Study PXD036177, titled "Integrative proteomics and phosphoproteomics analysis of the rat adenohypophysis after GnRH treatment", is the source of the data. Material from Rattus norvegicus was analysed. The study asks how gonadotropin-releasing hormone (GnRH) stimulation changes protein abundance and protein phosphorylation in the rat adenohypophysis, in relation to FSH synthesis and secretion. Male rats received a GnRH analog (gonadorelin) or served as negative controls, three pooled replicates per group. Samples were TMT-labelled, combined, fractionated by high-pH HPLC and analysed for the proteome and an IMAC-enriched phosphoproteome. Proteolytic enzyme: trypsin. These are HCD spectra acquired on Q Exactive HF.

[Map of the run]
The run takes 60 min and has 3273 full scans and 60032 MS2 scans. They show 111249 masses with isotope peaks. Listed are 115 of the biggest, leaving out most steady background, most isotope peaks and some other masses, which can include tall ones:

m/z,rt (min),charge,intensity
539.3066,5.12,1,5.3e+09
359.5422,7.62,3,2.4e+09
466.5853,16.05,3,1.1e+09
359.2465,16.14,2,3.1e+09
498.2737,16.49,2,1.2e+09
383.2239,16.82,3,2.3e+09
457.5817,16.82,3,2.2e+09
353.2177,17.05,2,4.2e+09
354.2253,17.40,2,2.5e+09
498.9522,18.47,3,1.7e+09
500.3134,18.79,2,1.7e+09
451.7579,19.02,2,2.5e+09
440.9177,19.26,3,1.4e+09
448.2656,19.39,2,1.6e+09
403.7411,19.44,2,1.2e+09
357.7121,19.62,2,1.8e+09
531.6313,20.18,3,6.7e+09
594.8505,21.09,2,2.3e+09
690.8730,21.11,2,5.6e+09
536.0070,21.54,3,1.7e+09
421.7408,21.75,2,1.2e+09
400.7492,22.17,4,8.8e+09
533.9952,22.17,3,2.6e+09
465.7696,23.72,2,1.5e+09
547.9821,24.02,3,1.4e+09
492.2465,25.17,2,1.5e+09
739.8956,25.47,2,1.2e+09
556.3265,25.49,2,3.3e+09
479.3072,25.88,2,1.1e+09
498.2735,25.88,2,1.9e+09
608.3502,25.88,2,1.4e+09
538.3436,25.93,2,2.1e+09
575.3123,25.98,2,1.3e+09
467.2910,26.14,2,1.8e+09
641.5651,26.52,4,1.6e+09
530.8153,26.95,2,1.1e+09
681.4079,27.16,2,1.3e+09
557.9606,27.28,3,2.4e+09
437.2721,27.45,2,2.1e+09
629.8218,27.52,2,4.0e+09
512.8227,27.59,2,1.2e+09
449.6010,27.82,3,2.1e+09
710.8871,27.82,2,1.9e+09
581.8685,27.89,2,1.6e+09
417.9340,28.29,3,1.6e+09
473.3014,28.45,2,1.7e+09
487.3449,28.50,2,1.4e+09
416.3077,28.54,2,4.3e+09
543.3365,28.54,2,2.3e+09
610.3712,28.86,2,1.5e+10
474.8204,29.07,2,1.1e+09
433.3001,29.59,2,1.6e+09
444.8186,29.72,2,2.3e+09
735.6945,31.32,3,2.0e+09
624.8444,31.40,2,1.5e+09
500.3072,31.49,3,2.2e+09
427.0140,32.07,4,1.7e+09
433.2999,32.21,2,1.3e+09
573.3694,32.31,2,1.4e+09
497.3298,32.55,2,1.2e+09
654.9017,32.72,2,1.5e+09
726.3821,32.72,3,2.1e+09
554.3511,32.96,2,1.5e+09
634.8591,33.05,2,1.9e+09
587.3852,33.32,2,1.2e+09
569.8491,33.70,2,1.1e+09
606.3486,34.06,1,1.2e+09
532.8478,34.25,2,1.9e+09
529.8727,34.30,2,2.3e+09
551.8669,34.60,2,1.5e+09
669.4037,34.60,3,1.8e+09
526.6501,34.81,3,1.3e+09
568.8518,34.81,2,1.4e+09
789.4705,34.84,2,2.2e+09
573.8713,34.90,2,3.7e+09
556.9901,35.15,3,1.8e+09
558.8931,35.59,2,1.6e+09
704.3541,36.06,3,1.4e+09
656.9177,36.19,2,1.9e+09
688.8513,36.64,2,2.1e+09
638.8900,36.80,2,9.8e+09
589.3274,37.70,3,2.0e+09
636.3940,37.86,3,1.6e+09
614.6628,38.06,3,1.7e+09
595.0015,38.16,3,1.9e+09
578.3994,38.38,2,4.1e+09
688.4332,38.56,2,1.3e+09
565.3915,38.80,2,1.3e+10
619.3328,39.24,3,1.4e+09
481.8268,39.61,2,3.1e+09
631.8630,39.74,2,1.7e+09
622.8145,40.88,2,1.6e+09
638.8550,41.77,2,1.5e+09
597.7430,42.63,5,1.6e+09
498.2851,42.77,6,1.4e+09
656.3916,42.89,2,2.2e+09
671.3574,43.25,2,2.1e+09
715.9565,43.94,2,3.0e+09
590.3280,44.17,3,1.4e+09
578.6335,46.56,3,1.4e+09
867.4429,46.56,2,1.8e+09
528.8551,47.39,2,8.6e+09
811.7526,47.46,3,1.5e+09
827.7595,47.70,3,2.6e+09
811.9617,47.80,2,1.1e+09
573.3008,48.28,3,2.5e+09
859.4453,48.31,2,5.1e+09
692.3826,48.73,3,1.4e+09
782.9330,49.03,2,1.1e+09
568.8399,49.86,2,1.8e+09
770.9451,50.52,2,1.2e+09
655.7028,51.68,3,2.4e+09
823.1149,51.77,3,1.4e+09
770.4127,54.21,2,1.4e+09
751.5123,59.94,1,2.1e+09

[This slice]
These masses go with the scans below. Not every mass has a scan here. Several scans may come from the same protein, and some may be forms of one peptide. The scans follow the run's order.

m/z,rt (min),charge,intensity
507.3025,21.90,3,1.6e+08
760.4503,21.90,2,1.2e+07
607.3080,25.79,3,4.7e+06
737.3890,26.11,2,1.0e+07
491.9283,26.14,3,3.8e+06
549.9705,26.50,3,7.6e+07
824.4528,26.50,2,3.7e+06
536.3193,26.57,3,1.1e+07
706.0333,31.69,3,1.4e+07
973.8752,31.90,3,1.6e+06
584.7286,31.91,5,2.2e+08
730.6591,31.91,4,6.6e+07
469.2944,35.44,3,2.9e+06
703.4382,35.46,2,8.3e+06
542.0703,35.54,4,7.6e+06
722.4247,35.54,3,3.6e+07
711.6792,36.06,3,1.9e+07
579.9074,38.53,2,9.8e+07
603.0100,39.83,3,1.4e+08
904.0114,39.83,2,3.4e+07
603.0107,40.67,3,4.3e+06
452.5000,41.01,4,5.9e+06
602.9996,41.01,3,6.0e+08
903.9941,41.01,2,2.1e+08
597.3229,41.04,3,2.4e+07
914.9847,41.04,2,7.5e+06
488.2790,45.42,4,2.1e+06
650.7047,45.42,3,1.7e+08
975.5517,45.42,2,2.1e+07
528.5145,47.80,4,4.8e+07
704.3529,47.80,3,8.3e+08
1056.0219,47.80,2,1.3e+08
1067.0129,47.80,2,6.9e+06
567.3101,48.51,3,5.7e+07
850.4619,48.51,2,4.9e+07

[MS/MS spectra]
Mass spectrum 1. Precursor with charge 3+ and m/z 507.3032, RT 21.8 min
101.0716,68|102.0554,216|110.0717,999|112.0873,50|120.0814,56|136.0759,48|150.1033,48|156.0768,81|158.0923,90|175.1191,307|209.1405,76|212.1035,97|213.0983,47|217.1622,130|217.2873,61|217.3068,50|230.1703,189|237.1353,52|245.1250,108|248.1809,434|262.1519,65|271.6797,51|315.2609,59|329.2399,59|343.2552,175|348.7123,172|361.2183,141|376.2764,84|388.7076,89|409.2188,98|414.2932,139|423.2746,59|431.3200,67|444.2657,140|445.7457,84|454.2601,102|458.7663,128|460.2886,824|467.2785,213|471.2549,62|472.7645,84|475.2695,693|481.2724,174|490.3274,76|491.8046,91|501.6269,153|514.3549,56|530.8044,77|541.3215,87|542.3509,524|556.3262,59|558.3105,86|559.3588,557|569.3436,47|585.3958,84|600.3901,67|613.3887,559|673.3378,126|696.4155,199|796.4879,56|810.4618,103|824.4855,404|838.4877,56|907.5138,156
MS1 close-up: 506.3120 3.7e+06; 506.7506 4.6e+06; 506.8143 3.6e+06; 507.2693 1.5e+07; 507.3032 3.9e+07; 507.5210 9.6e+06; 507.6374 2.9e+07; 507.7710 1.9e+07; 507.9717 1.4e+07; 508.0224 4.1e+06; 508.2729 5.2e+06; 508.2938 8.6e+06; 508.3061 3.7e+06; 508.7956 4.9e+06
Fragment assignments:
175.12  y1 +R
262.15  y2 +S
361.22  y3 +V
460.29  y4 +V
559.36  y5 +V
696.42  y6 +H
348.71  y6 2+
810.46  y7 +N
907.51  y8 +P
454.26  y8 2+
343.26  b1 +(tmt)-L
414.29  b2 +A
542.35  b3 +Q
613.39  b4 +A
824.49  b6 +PN
481.27  b7 2+ +H
530.80  b8 2+ +V
158.09  y1-NH3
245.13  y2-NH3
445.75  y8-NH3 2+
472.76  b7-NH3 2+
315.26  a1
514.35  a3
585.40  a4
796.49  a6
501.63  precursor-NH3 3+
209.14  int HV-CO
212.10  int PN
237.14  int HV
101.07  imm Q
110.07  imm H
112.09  imm R-NH3
230.17  cleaved tag
ID: (tmt)-LAQAPNHVVVSR
Reliability: 99%
Next best: none close
Source protein: Serotransferrin (Tf, P12346)

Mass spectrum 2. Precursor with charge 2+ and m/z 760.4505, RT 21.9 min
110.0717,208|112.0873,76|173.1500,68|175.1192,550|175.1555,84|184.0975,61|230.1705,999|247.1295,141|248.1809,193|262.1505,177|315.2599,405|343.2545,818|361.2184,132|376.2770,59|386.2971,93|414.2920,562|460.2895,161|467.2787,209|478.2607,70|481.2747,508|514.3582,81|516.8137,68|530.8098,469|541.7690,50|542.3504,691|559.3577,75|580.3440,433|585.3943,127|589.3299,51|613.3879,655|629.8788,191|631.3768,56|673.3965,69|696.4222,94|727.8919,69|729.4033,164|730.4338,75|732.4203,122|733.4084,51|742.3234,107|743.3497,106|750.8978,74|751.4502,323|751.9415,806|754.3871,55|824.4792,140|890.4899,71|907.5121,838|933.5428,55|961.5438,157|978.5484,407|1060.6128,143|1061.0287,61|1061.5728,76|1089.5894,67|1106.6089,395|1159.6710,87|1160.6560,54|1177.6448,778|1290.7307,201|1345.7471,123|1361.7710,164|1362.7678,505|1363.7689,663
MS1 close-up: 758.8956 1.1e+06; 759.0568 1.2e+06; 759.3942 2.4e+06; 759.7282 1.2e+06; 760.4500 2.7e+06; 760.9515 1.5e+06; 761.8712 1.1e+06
Same neutral mass as scan 1, in a different charge state and at about the same time. Recurring here: scan 1's b8 2+, y1, y2, y3, y4, y5, y6 and y8.
Fragment assignments:
175.12  y1 +R
262.15  y2 +S
361.22  y3 +V
460.29  y4 +V
559.36  y5 +V
696.42  y6 +H
907.51  y8 +PN
978.55  y9 +A
1106.61  y10 +Q
1177.64  y11 +A
589.33  y11 2+
343.25  b1 +(tmt)-L
414.29  b2 +A
542.35  b3 +Q
613.39  b4 +A
824.48  b6 +PN
961.54  b7 +H
481.27  b7 2+
1060.61  b8 +V
530.81  b8 2+
1159.67  b9 +V
580.34  b9 2+
629.88  b10 2+ +V
673.40  b11 2+ +S
890.49  y8-NH3
1089.59  y10-NH3
315.26  a1
386.30  a2
514.36  a3
585.39  a4
933.54  a7
751.45  precursor-H2O 2+
751.94  precursor-NH3 2+
110.07  imm H
112.09  imm R-NH3
230.17  cleaved tag
ID: (tmt)-LAQAPNHVVVSR
Reliability: 99%
Next best: none close
Source protein: Serotransferrin (Tf, P12346)

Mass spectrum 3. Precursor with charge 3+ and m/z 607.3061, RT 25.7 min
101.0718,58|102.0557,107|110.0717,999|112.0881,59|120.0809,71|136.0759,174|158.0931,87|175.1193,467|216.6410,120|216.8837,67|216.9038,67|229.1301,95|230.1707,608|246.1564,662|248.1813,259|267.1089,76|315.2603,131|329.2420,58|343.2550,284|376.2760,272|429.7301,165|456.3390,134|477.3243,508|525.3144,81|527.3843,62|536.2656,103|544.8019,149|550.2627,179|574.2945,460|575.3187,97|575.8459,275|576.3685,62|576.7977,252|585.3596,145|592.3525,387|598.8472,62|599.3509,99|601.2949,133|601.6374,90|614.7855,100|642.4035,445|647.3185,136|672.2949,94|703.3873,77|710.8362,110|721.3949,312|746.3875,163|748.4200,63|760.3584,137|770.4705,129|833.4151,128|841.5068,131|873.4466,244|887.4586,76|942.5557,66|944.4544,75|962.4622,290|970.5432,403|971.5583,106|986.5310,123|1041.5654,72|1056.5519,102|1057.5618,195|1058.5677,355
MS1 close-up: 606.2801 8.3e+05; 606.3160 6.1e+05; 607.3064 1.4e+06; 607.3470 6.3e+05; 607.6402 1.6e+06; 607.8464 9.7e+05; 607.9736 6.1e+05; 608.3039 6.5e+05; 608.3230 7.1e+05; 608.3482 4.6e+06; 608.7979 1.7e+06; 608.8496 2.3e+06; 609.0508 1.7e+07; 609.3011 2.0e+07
Fragment assignments:
376.28  y1 +K(tmt)
477.32  y2 +T
592.35  y3 +N(deam)
721.39  y4 +E
429.73  y5 2+ +H
647.32  b3 +(tmt)-WC(cam)A
746.39  b4 +V
833.42  b5 +S
962.46  b6 +E
550.26  b7 2+ +H
614.79  b8 2+ +E
672.29  b9 2+ +N(deam)
575.32  y3-NH3
703.39  y4-H2O
944.45  b6-H2O
601.64  precursor-NH3 3+
102.06  imm E
110.07  imm H
230.17  cleaved tag
ID: (tmt)-WC(cam)AVSEHEN(deam)TK(tmt)
Reliability: 99%
Next best: none close
Source protein: Serotransferrin (Tf, P12346)

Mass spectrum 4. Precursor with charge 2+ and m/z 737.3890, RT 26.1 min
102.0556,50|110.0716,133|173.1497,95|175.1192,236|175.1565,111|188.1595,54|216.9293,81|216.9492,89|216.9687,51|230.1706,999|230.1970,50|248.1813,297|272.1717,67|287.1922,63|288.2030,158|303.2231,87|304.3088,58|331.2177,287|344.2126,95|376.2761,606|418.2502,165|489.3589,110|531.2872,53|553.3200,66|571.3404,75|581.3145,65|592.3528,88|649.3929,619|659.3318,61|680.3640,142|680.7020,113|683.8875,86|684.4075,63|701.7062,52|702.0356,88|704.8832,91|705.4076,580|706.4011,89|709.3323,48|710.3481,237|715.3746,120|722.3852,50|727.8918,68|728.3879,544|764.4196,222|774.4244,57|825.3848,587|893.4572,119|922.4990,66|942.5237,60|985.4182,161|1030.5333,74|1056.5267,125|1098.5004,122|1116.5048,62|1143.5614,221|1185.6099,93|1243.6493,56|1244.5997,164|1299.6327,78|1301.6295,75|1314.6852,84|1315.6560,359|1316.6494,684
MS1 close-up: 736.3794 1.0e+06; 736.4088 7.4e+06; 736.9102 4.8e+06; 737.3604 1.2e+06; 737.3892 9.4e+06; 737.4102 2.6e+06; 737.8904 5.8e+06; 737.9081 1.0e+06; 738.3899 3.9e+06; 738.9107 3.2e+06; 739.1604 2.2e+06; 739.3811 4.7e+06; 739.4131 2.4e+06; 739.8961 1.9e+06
Fragment assignments:
376.28  y1 +K(tmt)
489.36  y2 +I
649.39  y3 +C(cam)
764.42  y4 +D
893.46  y5 +Q(deam)
1056.53  y6 +Y
1143.56  y7 +S
331.22  b1 +(tmt)-T
418.25  b2 +S
581.31  b3 +Y
825.38  b5 +Q(deam)D
985.42  b6 +C(cam)
1098.50  b7 +I
303.22  a1
553.32  a3
728.39  precursor-H2O 2+
230.17  cleaved tag
ID: (tmt)-TSYQ(deam)DC(cam)IK(tmt)
Reliability: 99%
Next best: none close
Source protein: Serotransferrin (Tf, P12346)

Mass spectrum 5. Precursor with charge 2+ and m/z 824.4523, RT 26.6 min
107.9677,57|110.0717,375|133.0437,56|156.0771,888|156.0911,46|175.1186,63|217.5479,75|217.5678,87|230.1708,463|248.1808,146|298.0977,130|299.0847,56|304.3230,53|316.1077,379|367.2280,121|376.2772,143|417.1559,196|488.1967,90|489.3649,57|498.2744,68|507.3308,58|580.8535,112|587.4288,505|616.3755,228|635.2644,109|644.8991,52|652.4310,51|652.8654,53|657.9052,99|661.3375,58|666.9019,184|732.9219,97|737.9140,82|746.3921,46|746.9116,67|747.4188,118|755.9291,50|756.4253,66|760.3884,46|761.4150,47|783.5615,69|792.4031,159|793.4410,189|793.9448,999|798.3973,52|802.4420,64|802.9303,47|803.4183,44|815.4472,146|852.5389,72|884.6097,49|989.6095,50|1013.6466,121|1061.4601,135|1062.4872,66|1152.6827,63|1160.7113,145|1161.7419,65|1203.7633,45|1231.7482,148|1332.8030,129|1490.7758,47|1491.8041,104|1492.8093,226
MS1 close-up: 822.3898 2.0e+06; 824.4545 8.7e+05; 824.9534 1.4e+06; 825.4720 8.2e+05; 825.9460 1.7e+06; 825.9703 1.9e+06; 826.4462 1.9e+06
Fragment assignments:
156.08  y1 +H
316.11  y2 +C(cam)
417.16  y3 +T
488.20  y4 +A
635.26  y5 +F
1061.46  y9
587.43  b1 +(tmt)-K(tmt)
783.56  b3 +PV
884.61  b4 +T
1013.65  b5 +E
507.33  b5 2+
1160.71  b6 +F
580.85  b6 2+
1231.75  b7 +A
616.38  b7 2+
1332.80  b8 +T
666.90  b8 2+
1492.81  b9 +C(cam)
746.91  b9 2+
298.10  y2-H2O
657.91  b8-H2O 2+
737.91  b9-H2O 2+
815.45  precursor-H2O 2+
110.07  imm H
133.04  imm C(cam)
230.17  cleaved tag
747.42  b9 2+ isotope
ID: (tmt)-K(tmt)PVTEFATC(cam)H
Reliability: 99%
Next best: none close
Source protein: Serotransferrin (Tf, P12346)

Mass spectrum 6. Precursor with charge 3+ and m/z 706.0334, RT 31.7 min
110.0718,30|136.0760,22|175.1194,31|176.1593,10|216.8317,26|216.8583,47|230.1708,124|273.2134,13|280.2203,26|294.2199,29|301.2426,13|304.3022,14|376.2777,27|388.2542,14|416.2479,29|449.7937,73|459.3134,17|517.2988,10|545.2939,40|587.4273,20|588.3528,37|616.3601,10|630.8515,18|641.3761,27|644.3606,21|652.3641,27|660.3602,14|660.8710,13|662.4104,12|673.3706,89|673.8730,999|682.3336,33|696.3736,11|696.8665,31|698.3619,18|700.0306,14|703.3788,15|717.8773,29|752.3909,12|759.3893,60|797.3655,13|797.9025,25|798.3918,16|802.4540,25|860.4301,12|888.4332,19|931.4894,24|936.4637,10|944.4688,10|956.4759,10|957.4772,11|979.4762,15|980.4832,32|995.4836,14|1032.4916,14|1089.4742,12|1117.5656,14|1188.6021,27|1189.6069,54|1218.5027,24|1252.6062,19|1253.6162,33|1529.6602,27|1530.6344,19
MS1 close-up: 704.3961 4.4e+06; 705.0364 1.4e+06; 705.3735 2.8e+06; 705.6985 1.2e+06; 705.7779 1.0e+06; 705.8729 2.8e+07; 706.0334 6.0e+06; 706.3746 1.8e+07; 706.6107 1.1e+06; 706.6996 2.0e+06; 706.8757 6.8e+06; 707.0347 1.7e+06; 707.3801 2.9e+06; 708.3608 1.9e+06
Fragment assignments:
175.12  y1 +R
682.33  y5
797.37  y6 +D
1089.47  y8 +YE
1218.50  y9 +Q(deam)
1529.66  y12 +PVD
587.43  b1 +(tmt)-K(tmt)
294.22  b1 2+
449.79  b4 2+ +PVD
660.36  b7 2+ +Q(deam)YE
717.88  b8 2+ +D
797.90  b9 2+ +C(cam)
700.03  precursor-H2O 3+
136.08  imm Y
230.17  cleaved tag
ID: (tmt)-K(tmt)PVDQ(deam)YEDC(cam)YLAR
Reliability: 70%
Next best: another sequence or form [30%]
Source protein: Serotransferrin (Tf, P12346), if the peptide is right

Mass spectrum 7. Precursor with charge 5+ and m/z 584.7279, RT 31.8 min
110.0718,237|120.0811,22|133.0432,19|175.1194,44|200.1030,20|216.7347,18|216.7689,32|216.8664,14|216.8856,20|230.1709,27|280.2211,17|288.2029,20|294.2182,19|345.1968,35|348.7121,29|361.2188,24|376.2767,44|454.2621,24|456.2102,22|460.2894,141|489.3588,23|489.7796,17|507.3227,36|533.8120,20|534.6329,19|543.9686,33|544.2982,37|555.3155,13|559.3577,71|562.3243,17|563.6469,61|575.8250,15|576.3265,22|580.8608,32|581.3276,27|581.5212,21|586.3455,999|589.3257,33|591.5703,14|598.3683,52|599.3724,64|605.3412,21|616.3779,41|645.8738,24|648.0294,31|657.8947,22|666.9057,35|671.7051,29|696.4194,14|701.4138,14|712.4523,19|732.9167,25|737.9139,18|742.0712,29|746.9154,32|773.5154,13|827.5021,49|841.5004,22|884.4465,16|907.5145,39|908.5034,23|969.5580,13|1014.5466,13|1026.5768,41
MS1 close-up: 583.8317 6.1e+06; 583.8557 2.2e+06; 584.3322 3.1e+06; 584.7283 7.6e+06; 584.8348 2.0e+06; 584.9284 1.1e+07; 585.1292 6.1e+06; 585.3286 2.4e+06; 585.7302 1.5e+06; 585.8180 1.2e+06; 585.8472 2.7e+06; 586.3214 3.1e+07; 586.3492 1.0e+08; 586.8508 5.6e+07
Relative to scan 5, the neutral mass is about 1271.71 Da heavier. Shared peaks include scan 5's b5 2+, b6 2+, b7 2+, b8 2+ and b9 2+.
Fragment assignments:
175.12  y1 +R
361.22  y3 +VS
460.29  y4 +V
559.36  y5 +V
696.42  y6 +H
348.71  y6 2+
907.51  y8 +PN
454.26  y8 2+
489.78  y9 2+ +A
589.33  y11 2+ +AQ
645.87  y12 2+ +L
294.22  b1 2+ +(tmt)-K(tmt)
507.32  b5 2+
580.86  b6 2+ +F
616.38  b7 2+ +A
666.91  b8 2+ +T
746.92  b9 2+ +C(cam)
543.97  b10 3+ +H
605.34  b12 3+ +LA
648.03  b13 3+ +Q
671.71  b14 3+ +A
742.07  b16 3+ +PN
657.89  b8-H2O 2+
737.91  b9-H2O 2+
581.33  precursor-NH3 5+
110.07  imm H
120.08  imm F
133.04  imm C(cam)
230.17  cleaved tag
544.30  b10 3+ isotope
ID: (tmt)-K(tmt)PVTEFATC(cam)HLAQAPNHVVVSR
Reliability: 99%
Next best: none close
Source protein: Serotransferrin (Tf, P12346)

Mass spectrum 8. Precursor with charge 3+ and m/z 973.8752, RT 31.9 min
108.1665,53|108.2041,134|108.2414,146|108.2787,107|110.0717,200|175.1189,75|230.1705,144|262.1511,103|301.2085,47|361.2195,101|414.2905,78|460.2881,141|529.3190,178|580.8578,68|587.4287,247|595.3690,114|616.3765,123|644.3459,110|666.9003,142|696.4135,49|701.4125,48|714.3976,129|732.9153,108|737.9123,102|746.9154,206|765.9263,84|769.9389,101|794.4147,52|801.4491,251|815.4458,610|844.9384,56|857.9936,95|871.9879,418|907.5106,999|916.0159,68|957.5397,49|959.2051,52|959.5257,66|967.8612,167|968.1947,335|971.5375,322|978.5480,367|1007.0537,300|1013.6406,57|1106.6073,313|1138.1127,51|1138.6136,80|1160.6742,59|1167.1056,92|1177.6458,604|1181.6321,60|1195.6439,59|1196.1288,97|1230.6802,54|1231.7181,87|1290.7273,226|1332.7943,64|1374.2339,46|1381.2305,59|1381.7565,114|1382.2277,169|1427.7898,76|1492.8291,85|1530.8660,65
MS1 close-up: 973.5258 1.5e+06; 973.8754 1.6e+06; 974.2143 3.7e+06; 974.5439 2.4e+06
Same neutral mass as scan 7, in a different charge state and at about the same time. Recurring here: scan 7's b7 2+, b8 2+, b9 2+, y1, y3, y4, y6 and y8.
Fragment assignments:
175.12  y1 +R
262.15  y2 +S
361.22  y3 +V
460.29  y4 +V
696.41  y6 +HV
907.51  y8 +PN
978.55  y9 +A
1106.61  y10 +Q
1177.65  y11 +A
1290.73  y12 +L
1427.79  y13 +H
714.40  y13 2+
794.41  y14 2+ +C(cam)
844.94  y15 2+ +T
1167.11  y21 2+
587.43  b1 +(tmt)-K(tmt)
1013.64  b5
580.86  b6 2+ +F
616.38  b7 2+ +A
1332.79  b8 +T
666.90  b8 2+
1492.83  b9 +C(cam)
746.92  b9 2+
815.45  b10 2+ +H
871.99  b11 2+ +L
971.54  b13 2+ +AQ
1007.05  b14 2+ +A
737.91  b9-H2O 2+
967.86  precursor-H2O 3+
968.19  precursor-NH3 3+
110.07  imm H
230.17  cleaved tag
ID: (tmt)-K(tmt)PVTEFATC(cam)HLAQAPNHVVVSR
Reliability: 99%
Next best: none close
Source protein: Serotransferrin (Tf, P12346)

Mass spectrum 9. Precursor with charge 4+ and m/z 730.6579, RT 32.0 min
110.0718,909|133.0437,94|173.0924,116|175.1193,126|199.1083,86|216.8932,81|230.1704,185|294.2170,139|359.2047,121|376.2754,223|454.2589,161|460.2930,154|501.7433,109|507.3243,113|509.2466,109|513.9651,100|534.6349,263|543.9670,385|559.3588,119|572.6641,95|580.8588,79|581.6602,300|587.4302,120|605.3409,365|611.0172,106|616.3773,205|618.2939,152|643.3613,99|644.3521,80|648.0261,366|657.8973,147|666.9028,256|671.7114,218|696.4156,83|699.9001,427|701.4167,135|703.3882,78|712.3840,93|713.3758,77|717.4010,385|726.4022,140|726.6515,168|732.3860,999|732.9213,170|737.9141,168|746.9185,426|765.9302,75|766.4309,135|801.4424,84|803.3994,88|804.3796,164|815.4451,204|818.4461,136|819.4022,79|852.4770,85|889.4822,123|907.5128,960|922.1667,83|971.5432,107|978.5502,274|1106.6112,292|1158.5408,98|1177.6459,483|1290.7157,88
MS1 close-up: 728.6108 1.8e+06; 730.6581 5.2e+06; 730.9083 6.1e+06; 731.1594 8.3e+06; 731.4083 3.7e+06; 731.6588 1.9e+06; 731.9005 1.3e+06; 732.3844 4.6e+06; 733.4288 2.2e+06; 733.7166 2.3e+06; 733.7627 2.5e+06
The same neutral mass as scan 7, in a different charge state and at about the same time. Recurring here: that scan's b13 3+, b14 3+, y1, y4, y5, y6, y8 and y8 2+.
Fragment assignments:
175.12  y1 +R
460.29  y4 +VVS
559.36  y5 +V
696.42  y6 +H
907.51  y8 +PN
454.26  y8 2+
978.55  y9 +A
1106.61  y10 +Q
1177.65  y11 +A
587.43  b1 +(tmt)-K(tmt)
294.22  b1 2+
507.32  b5 2+
580.86  b6 2+ +F
616.38  b7 2+ +A
666.90  b8 2+ +T
746.92  b9 2+ +C(cam)
815.45  b10 2+ +H
543.97  b10 3+
581.66  b11 3+ +L
605.34  b12 3+ +A
971.54  b13 2+ +Q
648.03  b13 3+
671.71  b14 3+ +A
657.90  b8-H2O 2+
737.91  b9-H2O 2+
726.40  precursor-NH3 4+
173.09  int AT
110.07  imm H
133.04  imm C(cam)
230.17  cleaved tag
726.65  precursor-NH3 4+ isotope
ID: (tmt)-K(tmt)PVTEFATC(cam)HLAQAPNHVVVSR
Reliability: 99%
Next best: none close
Source protein: Serotransferrin (Tf, P12346)

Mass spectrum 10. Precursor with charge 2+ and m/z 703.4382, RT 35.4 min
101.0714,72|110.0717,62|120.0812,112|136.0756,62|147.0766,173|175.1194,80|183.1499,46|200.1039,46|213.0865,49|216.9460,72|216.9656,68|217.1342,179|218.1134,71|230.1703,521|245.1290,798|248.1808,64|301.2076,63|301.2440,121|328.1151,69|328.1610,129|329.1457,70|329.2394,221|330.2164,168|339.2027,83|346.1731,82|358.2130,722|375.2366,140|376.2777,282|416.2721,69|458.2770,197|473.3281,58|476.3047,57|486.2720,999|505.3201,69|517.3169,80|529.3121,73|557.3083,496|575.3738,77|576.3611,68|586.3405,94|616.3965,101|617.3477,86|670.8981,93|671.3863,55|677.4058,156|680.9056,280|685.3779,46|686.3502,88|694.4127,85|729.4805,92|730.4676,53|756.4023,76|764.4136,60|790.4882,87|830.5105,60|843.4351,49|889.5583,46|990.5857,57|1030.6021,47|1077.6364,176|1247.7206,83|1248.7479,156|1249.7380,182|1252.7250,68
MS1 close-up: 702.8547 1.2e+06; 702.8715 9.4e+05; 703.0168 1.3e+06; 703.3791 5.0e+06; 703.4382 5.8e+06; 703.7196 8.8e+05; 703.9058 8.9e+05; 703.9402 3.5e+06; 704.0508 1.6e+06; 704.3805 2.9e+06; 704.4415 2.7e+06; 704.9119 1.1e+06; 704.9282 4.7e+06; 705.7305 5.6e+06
Fragment assignments:
376.28  y1 +K(tmt)
505.32  y2 +Q(deam)
576.36  y3 +A
677.41  y4 +T
339.20  y4 2+
790.49  y5 +L
889.56  y6 +V
1077.64  y8 +ST
329.24  b1 +(tmt)-V
416.27  b2 +S
517.32  b3 +T
616.40  b4 +V
729.48  b5 +L
830.51  b6 +T
1030.60  b8 +AQ(deam)
301.24  a1
230.17  cleaved tag
ID: (tmt)-VSTVLTAQ(deam)K(tmt)
Reliability: 99%
Next best: none close
Source protein: Serotransferrin (Tf, P12346)

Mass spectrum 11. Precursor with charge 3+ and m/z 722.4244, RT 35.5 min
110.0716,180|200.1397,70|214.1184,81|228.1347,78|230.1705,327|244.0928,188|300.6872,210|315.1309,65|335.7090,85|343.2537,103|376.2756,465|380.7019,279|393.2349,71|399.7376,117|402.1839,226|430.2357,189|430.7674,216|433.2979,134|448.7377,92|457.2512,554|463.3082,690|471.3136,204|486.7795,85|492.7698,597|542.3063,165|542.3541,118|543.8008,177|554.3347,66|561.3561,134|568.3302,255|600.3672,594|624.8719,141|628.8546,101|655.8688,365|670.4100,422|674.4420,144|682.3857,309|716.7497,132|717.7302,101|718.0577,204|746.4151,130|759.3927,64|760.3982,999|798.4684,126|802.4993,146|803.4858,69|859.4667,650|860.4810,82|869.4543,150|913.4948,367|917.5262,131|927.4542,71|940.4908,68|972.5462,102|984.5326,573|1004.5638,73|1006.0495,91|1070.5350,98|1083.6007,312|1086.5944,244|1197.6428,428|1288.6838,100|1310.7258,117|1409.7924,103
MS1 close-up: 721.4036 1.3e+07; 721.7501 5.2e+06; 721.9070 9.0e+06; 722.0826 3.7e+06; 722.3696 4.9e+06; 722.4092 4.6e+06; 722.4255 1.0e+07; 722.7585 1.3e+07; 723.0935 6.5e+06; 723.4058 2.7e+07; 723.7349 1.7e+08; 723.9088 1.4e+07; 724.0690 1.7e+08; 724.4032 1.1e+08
Fragment assignments:
376.28  y1 +K(tmt)
433.30  y2 +G
561.36  y3 +Q
674.44  y4 +L
802.50  y5 +Q
917.53  y6 +N(deam)
430.77  b4 2+
568.33  b6 2+ +FQ
624.87  b7 2+ +L
682.39  b8 2+ +N(deam)
746.42  b9 2+ +Q
716.75  precursor-NH3 3+
230.17  cleaved tag
ID: (tmt)-K(tmt)GTDFQLN(deam)QLQGK(tmt)
Reliability: 98%
Next best: none close
Source protein: Serotransferrin (Tf, P12346)

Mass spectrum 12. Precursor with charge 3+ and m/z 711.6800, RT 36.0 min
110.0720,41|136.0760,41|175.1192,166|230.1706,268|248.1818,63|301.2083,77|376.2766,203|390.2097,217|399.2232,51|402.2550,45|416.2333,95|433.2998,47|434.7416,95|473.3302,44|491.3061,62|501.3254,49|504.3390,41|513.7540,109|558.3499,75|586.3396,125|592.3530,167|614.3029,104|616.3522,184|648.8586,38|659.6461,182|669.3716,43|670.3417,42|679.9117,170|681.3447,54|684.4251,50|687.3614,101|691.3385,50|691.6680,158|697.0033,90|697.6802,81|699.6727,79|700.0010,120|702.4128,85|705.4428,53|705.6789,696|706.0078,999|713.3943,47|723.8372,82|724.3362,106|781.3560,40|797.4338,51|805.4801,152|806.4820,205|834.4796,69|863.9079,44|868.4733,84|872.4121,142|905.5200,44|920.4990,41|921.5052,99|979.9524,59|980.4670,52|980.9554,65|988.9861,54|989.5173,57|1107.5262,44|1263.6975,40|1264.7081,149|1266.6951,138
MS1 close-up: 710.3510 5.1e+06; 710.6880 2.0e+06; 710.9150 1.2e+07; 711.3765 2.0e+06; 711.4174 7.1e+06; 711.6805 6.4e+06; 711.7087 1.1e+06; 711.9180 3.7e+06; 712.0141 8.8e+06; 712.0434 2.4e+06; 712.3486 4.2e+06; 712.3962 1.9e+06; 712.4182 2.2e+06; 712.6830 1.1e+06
Fragment assignments:
175.12  y1 +R
390.21  y3 +NT
513.75  y8 2+
723.84  y11 2+ +QYE
781.36  y12 2+ +D
301.21  b1 +(tmt)-A
416.23  b2 +D
687.36  b4 +RD
1107.53  b7 +QYE
872.41  b12 2+
979.95  b14 2+ +NT
670.34  b4-NH3
705.68  precursor-H2O 3+
706.01  precursor-NH3 3+
136.08  imm Y
230.17  cleaved tag
724.34  y11 2+ isotope
ID: (tmt)-ADRDQYELLC(cam)LDNTR with a sodium ion in place of a proton (+21.982 Da) (unlocalised)
Reliability: 90%
Next best: none close
Source protein: Serotransferrin (Tf, P12346)

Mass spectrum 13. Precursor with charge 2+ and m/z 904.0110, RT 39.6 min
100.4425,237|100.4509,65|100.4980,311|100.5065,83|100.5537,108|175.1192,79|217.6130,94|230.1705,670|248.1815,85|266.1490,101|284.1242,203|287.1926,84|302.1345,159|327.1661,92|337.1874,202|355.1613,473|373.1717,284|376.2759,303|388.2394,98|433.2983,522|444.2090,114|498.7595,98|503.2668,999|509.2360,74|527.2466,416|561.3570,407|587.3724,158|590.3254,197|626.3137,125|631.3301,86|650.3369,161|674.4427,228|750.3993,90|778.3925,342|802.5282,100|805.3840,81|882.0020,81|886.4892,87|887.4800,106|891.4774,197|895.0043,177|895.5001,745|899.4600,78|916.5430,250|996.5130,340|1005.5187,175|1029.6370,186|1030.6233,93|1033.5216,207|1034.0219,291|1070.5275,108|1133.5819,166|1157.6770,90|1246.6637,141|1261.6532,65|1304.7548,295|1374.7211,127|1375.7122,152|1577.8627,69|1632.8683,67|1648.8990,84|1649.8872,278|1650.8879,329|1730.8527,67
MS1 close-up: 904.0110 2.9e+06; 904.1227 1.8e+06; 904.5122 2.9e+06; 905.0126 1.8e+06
Compared with scan 11, the neutral mass is about 358.24 Da lighter. Shared peaks include scan 11's y1, y2, y3 and y4.
Fragment assignments:
376.28  y1 +K(tmt)
433.30  y2 +G
561.36  y3 +Q
674.44  y4 +L
916.54  y6 +NQ
1157.68  y8 +QL
1304.75  y9 +F
287.19  b1 +(tmt)-G
388.24  b2 +T
503.27  b3 +D
650.34  b4 +F
778.39  b5 +Q
891.48  b6 +L
1005.52  b7 +N
1133.58  b8 +Q
1246.66  b9 +L
1374.72  b10 +Q
750.40  a5
895.00  precursor-H2O 2+
895.50  precursor-NH3 2+
230.17  cleaved tag
ID: (tmt)-GTDFQLNQLQGK(tmt)
Reliability: 99%
Next best: none close
Source protein: Serotransferrin (Tf, P12346)

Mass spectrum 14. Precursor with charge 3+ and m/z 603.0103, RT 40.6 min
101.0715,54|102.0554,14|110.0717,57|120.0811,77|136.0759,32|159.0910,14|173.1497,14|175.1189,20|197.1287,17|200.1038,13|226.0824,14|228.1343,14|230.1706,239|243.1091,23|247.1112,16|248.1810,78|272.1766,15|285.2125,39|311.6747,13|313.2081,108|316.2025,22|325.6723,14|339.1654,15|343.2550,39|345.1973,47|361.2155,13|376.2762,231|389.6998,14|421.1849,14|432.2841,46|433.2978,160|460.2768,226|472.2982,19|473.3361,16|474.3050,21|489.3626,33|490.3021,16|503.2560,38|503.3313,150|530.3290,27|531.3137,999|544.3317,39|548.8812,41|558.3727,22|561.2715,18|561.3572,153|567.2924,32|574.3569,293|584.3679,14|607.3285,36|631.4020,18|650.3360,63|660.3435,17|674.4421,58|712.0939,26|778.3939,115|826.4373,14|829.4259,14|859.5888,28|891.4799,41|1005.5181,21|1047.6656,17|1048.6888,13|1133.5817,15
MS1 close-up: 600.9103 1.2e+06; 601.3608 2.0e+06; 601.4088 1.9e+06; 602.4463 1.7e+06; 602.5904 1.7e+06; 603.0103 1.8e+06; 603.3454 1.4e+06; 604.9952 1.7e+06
Same neutral mass as scan 13, at another charge. The peaks in common include scan 13's b5, b6, b7, b8, y1, y2, y3 and y4.
Fragment assignments:
376.28  y1 +K(tmt)
433.30  y2 +G
561.36  y3 +Q
674.44  y4 +L
650.34  b4
778.39  b5 +Q
891.48  b6 +L
1005.52  b7 +N
1133.58  b8 +Q
544.33  y3-NH3
101.07  imm Q
120.08  imm F
230.17  cleaved tag
ID: (tmt)-GTDFQLNQLQGK(tmt)
Reliability: 99%
Next best: none close
Source protein: Serotransferrin (Tf, P12346)

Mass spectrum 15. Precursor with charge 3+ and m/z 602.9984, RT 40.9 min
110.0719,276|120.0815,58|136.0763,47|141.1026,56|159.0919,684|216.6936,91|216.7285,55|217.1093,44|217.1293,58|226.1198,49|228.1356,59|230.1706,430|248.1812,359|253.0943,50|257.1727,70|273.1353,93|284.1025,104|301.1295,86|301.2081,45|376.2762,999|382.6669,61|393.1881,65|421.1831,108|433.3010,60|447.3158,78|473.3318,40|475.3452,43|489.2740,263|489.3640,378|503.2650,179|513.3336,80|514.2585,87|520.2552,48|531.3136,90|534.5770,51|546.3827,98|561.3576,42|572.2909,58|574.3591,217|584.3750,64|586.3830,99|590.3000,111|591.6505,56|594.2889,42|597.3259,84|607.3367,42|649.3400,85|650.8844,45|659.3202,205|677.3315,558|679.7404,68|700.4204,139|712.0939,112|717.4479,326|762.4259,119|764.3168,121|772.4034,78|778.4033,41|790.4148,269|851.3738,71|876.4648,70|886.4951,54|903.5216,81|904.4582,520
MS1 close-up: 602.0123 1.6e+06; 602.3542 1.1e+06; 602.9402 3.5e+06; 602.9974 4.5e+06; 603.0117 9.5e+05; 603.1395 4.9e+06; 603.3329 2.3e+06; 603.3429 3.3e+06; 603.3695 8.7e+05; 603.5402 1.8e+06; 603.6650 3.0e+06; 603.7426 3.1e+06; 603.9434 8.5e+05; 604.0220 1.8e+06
Fragment assignments:
376.28  y1 +K(tmt)
489.36  y2 +L
717.45  y4 +NN
903.52  y5 +W
301.21  b1 +(tmt)-A
503.27  b3 +SD
590.30  b4 +S
677.33  b5 +S
790.41  b6 +I
904.46  b7 +N
586.38  y3-NH3
700.42  y4-NH3
886.50  y5-NH3
572.29  b4-H2O
659.32  b5-H2O
772.40  b6-H2O
649.34  a5
762.43  a6
876.46  a7
597.33  precursor-NH3 3+
228.14  int IN
273.14  int NW-CO
301.13  int NW
159.09  imm W
230.17  cleaved tag
ID: (tmt)-ASDSSINWNNLK(tmt)
Reliability: 99%
Next best: none close
Source protein: Serotransferrin (Tf, P12346)

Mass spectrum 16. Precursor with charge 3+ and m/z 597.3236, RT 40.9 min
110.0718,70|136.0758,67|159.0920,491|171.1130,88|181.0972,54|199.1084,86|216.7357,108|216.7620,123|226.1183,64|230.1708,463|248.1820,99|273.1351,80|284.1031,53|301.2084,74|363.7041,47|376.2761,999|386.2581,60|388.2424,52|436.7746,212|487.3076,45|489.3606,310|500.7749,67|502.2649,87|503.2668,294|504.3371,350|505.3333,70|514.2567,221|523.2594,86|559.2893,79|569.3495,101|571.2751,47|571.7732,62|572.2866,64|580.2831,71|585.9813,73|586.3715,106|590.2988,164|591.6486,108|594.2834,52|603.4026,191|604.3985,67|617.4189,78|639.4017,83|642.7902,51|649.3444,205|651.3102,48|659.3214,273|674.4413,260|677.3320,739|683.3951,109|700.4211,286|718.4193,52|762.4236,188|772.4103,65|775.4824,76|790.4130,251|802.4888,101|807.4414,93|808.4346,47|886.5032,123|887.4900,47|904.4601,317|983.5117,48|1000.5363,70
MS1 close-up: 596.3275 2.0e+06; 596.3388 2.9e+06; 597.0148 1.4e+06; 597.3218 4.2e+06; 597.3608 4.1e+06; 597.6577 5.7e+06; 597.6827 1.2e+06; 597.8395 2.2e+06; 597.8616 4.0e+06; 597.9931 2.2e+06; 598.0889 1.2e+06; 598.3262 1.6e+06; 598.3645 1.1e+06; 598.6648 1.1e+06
Compared with scan 15, this peptide measures about 17.02 Da lighter. The peaks in common include scan 15's b1, b3, b4, b5, b6, b7, y1 and y2. Moved by the same mass: that scan's y4 to 700.42, y5 to 886.50.
Fragment assignments:
376.28  y1 +K(tmt)
489.36  y2 +L
603.40  y3 +N
700.42  y4 +N(-nh3)
886.50  y5 +W
1000.54  y6 +N
500.77  y6 2+
301.21  b1 +(tmt)-A
388.24  b2 +S
503.27  b3 +D
590.30  b4 +S
677.33  b5 +S
790.41  b6 +I
904.46  b7 +N
586.37  y3-NH3
683.40  y4-NH3
983.51  y6-NH3
572.29  b4-H2O
659.32  b5-H2O
772.41  b6-H2O
762.42  a6
591.65  precursor-NH3 3+
284.10  int WN(-nh3)
159.09  imm W
230.17  cleaved tag
ID: (tmt)-ASDSSINWN(-nh3)NLK(tmt)
Reliability: 60%
Next best: (tmt)-ASDSSINWNN(-nh3)LK(tmt) [10%]; another sequence or form [30%]
The peaks do not settle the modification site.
Source protein: Serotransferrin (Tf, P12346), if the peptide is right

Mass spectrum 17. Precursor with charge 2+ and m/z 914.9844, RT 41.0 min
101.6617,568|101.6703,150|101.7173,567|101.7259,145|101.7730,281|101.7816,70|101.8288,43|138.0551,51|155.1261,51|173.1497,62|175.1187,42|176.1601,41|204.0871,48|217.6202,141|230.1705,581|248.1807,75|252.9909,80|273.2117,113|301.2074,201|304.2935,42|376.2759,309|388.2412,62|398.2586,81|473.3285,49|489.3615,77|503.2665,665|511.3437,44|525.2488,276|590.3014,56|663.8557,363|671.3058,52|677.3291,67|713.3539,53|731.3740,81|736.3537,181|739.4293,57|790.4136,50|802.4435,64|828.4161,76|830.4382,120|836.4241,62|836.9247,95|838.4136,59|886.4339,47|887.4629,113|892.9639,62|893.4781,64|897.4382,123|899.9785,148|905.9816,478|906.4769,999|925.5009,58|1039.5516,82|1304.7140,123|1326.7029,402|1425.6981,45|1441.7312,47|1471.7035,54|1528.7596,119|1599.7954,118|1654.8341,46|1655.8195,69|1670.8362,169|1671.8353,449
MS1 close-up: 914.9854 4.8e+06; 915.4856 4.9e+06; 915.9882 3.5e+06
Fragment assignments: no assignments
ID: none found

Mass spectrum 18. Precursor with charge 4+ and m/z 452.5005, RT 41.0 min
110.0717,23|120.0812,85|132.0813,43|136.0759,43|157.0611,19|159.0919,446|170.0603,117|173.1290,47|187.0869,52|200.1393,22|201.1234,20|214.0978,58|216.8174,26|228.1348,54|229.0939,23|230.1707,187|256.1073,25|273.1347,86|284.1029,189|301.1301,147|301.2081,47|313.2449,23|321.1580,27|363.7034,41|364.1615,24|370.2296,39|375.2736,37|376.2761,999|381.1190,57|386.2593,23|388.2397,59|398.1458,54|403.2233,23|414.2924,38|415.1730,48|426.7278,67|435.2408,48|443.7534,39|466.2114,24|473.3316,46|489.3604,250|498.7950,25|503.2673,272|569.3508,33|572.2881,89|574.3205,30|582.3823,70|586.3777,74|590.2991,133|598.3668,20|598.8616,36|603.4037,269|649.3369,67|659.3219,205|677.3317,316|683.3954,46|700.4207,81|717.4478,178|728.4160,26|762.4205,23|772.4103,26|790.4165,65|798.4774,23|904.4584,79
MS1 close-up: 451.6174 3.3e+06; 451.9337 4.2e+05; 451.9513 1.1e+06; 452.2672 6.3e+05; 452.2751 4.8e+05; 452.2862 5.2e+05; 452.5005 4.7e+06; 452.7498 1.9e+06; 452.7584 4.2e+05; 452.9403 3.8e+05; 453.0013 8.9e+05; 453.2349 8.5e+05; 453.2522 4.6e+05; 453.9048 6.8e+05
Same neutral mass as scan 15, in a different charge state and at about the same time. Recurring here: scan 15's b3, b4, b5, b6, b7, y1, y2 and y4.
Fragment assignments:
376.28  y1 +K(tmt)
489.36  y2 +L
603.40  y3 +N
717.45  y4 +N
301.21  b1 +(tmt)-A
388.24  b2 +S
503.27  b3 +D
590.30  b4 +S
677.33  b5 +S
790.42  b6 +I
904.46  b7 +N
586.38  y3-NH3
700.42  y4-NH3
443.75  y5-NH3 2+
370.23  b2-H2O
572.29  b4-H2O
659.32  b5-H2O
772.41  b6-H2O
649.34  a5
762.42  a6
173.13  int SI-CO
200.14  int IN-CO
201.12  int SI
228.13  int IN
229.09  int NN
273.13  int NW-CO
301.13  int NW
415.17  int NWN
159.09  imm W
230.17  cleaved tag
ID: (tmt)-ASDSSINWNNLK(tmt)
Reliability: 99%
Next best: none close
Source protein: Serotransferrin (Tf, P12346)

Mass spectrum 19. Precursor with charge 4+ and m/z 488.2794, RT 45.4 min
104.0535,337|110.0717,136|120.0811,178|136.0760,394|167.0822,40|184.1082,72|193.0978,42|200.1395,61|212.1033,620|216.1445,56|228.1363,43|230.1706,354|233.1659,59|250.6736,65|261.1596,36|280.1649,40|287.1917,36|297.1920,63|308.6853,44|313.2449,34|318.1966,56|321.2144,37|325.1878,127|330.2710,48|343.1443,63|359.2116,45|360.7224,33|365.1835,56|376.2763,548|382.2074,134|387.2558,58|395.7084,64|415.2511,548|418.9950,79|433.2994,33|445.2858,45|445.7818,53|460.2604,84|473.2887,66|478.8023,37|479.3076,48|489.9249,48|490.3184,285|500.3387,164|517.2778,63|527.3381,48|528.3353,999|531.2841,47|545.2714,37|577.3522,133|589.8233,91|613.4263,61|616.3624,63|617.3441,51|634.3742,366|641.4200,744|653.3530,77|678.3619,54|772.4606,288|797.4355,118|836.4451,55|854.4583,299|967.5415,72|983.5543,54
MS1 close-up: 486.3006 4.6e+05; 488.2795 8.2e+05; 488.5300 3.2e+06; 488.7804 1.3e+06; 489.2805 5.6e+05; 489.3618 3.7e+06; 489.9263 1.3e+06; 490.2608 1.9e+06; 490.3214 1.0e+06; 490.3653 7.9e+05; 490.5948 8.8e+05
Fragment assignments:
376.28  y1 +K(tmt)
490.32  y2 +N
577.35  y3 +S
634.37  y4 +G
797.44  y5 +Y
854.46  y6 +G
967.54  y7 +I
589.82  y9 2+ +PN
287.19  b1 +(tmt)-G
415.25  b2 +Q
528.34  b3 +I
641.42  b4 +L
772.46  b5 +M
983.55  b7 +PN
473.29  y2-NH3
616.36  y4-H2O
617.34  y4-NH3
308.69  y4-H2O 2+
836.45  y6-H2O
387.26  a2
500.34  a3
613.43  a4
184.11  int PN-CO
200.14  int NI-CO
212.10  int PN
228.14  int NI
325.19  int PNI
343.14  int MPN
382.21  int PNIG
545.27  int PNIGY
104.05  imm M
136.08  imm Y
230.17  cleaved tag
ID: (tmt)-GQILMPNIGYGSNK(tmt)
Reliability: 99%
Next best: none close
Source protein: Large ribosomal subunit protein eL32 (Rpl32, P62912)

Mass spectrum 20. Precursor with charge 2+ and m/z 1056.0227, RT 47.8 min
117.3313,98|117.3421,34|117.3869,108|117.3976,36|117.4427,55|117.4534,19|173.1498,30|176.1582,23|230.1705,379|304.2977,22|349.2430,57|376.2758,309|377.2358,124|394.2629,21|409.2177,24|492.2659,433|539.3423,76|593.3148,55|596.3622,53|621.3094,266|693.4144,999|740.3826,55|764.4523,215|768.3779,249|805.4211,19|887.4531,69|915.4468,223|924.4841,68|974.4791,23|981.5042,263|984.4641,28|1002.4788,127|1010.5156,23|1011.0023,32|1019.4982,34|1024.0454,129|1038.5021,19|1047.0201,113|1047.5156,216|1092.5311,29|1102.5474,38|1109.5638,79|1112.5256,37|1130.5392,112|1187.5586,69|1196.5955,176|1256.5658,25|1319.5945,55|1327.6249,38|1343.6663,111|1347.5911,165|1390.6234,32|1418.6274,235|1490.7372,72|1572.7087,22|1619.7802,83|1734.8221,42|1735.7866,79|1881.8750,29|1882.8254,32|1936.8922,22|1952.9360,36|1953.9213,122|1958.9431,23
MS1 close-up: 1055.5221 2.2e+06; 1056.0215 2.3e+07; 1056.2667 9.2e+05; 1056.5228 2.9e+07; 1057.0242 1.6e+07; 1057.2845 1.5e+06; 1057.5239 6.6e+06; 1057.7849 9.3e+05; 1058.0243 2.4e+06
Fragment assignments:
376.28  y1 +K(tmt)
539.34  y2 +Y
596.36  y3 +G
693.41  y4 +P
764.45  y5 +A
924.48  y6 +C(cam)
981.50  y7 +G
1109.56  y8 +Q
1196.60  y9 +S
1343.67  y10 +F
1490.74  y11 +F
1619.78  y12 +E
377.24  b1 +(tmt)-F
492.27  b2 +D
621.31  b3 +E
768.38  b4 +F
915.45  b5 +F
1002.48  b6 +S
1130.54  b7 +Q
1187.56  b8 +G
1347.59  b9 +C(cam)
1418.63  b10 +A
1572.71  b12 +PG
1092.53  y8-NH3
984.46  b6-H2O
1112.53  b7-H2O
349.24  a1
593.31  a3
740.38  a4
887.45  a5
974.48  a6
1102.55  a7
1319.59  a9
1047.02  precursor-H2O 2+
1047.52  precursor-NH3 2+
230.17  cleaved tag
ID: (tmt)-FDEFFSQGC(cam)APGYK(tmt)
Reliability: 99%
Next best: none close
Source protein: Serotransferrin (Tf, P12346)

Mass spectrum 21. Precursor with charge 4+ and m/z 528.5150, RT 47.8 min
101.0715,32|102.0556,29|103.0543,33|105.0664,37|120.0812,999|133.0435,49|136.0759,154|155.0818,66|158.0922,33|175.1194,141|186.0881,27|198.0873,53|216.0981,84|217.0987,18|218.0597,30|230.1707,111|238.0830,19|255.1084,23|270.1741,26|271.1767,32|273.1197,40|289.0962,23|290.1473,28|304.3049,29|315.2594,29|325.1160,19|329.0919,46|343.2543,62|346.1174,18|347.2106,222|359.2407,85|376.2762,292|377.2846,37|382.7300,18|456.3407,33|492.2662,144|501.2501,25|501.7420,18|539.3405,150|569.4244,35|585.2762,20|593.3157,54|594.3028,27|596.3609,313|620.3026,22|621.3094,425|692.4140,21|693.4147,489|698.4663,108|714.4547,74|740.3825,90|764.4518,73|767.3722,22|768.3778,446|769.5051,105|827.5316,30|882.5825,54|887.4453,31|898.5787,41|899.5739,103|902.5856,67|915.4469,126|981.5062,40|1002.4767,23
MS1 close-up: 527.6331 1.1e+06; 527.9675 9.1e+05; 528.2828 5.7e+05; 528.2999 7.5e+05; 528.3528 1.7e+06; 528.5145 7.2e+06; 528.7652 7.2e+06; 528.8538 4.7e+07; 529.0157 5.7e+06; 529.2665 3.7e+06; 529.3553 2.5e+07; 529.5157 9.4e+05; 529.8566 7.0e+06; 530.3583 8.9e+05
Same neutral mass as scan 20, at another charge and at about the same time. Recurring here: that scan's b5, b6, y1, y2, y3, y4, y5 and y7.
Fragment assignments:
376.28  y1 +K(tmt)
539.34  y2 +Y
270.17  y2 2+
596.36  y3 +G
693.41  y4 +P
347.21  y4 2+
764.45  y5 +A
382.73  y5 2+
981.51  y7 +GC(cam)
492.27  b2 +(tmt)-FD
621.31  b3 +E
768.38  b4 +F
915.45  b5 +F
1002.48  b6 +S
593.32  a3
740.38  a4
155.08  int PG
158.09  int QG-CO
186.09  int QG
198.09  int SQ-H2O
216.10  int SQ
218.06  int GC(cam)
255.11  int SQG-H2O
273.12  int SQG
289.10  int GC(cam)A
346.12  int QGC(cam)
101.07  imm Q
102.06  imm E
120.08  imm F
133.04  imm C(cam)
136.08  imm Y
230.17  cleaved tag
ID: (tmt)-FDEFFSQGC(cam)APGYK(tmt)
Reliability: 99%
Next best: none close
Source protein: Serotransferrin (Tf, P12346)

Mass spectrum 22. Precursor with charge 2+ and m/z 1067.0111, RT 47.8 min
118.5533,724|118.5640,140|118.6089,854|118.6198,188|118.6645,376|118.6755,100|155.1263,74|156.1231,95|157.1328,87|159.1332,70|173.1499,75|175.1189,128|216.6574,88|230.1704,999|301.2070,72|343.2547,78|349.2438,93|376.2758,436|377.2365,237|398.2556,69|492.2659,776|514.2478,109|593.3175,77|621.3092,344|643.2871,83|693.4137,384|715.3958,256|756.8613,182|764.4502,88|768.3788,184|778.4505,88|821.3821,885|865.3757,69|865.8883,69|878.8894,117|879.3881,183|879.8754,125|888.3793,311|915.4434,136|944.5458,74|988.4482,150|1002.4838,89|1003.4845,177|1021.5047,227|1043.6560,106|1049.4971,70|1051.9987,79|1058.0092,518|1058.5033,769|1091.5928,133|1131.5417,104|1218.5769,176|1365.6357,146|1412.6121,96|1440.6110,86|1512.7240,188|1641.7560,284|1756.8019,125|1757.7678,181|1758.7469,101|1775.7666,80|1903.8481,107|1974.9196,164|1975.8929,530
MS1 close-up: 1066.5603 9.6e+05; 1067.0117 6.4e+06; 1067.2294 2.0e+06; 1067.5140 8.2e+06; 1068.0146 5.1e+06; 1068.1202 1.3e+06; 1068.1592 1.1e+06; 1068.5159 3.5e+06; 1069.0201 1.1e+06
Fragment assignments: no assignments
ID: none found

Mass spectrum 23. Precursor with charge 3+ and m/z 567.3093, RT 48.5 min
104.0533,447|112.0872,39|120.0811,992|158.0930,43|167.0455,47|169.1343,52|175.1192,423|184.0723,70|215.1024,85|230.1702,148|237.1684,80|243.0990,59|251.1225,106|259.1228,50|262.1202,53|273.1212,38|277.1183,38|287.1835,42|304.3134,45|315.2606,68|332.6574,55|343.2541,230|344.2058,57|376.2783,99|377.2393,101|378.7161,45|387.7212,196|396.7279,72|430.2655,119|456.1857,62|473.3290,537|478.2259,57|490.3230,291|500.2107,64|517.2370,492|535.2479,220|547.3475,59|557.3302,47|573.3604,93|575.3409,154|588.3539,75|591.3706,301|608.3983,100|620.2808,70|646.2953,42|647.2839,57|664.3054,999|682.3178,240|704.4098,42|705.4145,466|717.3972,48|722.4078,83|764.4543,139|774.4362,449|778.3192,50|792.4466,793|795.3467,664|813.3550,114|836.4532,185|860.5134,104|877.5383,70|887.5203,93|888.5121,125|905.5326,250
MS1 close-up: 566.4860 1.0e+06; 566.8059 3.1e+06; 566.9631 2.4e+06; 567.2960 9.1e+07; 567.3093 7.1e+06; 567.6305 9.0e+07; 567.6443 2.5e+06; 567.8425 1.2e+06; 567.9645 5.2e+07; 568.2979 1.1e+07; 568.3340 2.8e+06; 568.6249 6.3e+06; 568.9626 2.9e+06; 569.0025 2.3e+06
Fragment assignments:
376.28  y1 +K(tmt)
473.33  y2 +P
237.17  y2 2+
588.35  y3 +D
717.40  y4 +E
377.24  b1 +(tmt)-F
575.34  b3 +PT
722.41  b4 +F
836.45  b5 +N
557.33  b3-H2O
547.35  a3
120.08  imm F
230.17  cleaved tag
ID: (tmt)-FPTFNFEDPK(tmt)
Reliability: 99%
Next best: none close
Source protein: ATP synthase peripheral stalk subunit F6, mitochondrial (Atp5pf, P21571)

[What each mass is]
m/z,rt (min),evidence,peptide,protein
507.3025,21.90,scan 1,(tmt)-LAQAPNHVVVSR,Tf
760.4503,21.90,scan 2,(tmt)-LAQAPNHVVVSR,Tf
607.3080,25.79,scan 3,(tmt)-WC(cam)AVSEHEN(deam)TK(tmt),Tf
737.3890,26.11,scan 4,(tmt)-TSYQ(deam)DC(cam)IK(tmt),Tf
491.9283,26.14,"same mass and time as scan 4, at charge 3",(tmt)-TSYQ(deam)DC(cam)IK(tmt),Tf
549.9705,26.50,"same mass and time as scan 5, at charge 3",(tmt)-K(tmt)PVTEFATC(cam)H,Tf
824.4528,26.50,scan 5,(tmt)-K(tmt)PVTEFATC(cam)H,Tf
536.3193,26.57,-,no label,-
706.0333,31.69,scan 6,(tmt)-K(tmt)PVDQ(deam)YEDC(cam)YLAR (uncertain),"Tf, if the peptide is right"
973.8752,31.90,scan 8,(tmt)-K(tmt)PVTEFATC(cam)HLAQAPNHVVVSR,Tf
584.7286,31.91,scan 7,(tmt)-K(tmt)PVTEFATC(cam)HLAQAPNHVVVSR,Tf
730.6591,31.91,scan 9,(tmt)-K(tmt)PVTEFATC(cam)HLAQAPNHVVVSR,Tf
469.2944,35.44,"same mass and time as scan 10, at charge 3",(tmt)-VSTVLTAQ(deam)K(tmt),Tf
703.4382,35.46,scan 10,(tmt)-VSTVLTAQ(deam)K(tmt),Tf
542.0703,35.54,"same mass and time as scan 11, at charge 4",(tmt)-K(tmt)GTDFQLN(deam)QLQGK(tmt),Tf
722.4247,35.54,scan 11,(tmt)-K(tmt)GTDFQLN(deam)QLQGK(tmt),Tf
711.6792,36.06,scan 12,(tmt)-ADRDQYELLC(cam)LDNTR + a sodium ion in place of a proton (+21.982 Da) (site open),Tf
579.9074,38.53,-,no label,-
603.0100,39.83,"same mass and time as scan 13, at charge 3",(tmt)-GTDFQLNQLQGK(tmt),Tf
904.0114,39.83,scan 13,(tmt)-GTDFQLNQLQGK(tmt),Tf
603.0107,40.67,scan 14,(tmt)-GTDFQLNQLQGK(tmt),Tf
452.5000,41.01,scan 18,(tmt)-ASDSSINWNNLK(tmt),Tf
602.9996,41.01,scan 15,(tmt)-ASDSSINWNNLK(tmt),Tf
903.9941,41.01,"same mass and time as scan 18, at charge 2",(tmt)-ASDSSINWNNLK(tmt),Tf
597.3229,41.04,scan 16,(tmt)-ASDSSINWN(-nh3)NLK(tmt) (uncertain),"Tf, if the peptide is right"
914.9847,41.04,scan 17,no label,-
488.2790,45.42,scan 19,(tmt)-GQILMPNIGYGSNK(tmt),Rpl32
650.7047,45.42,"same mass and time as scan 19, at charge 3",(tmt)-GQILMPNIGYGSNK(tmt),Rpl32
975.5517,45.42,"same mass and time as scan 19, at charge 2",(tmt)-GQILMPNIGYGSNK(tmt),Rpl32
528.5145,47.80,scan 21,(tmt)-FDEFFSQGC(cam)APGYK(tmt),Tf
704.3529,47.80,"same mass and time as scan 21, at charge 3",(tmt)-FDEFFSQGC(cam)APGYK(tmt),Tf
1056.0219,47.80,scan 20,(tmt)-FDEFFSQGC(cam)APGYK(tmt),Tf
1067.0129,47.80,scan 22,no label,-
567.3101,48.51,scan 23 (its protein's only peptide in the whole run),(tmt)-FPTFNFEDPK(tmt),Atp5pf (rests on one peptide)
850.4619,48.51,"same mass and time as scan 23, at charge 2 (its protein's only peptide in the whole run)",(tmt)-FPTFNFEDPK(tmt),Atp5pf (rests on one peptide)

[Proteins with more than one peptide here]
- Scans 1, 2, 3, 4, 5, 7, 8, 9, 10, 11, 12, 13, 14, 15, 18, 20 and 21: 11 peptides of Serotransferrin (Tf, P12346). These scans cover residues 27-37, 62-69, 122-134, 237-251, 455-466, 497-510, 588-609 and 616-624 of its 698 residues. Scans 6 and 16 may belong here too.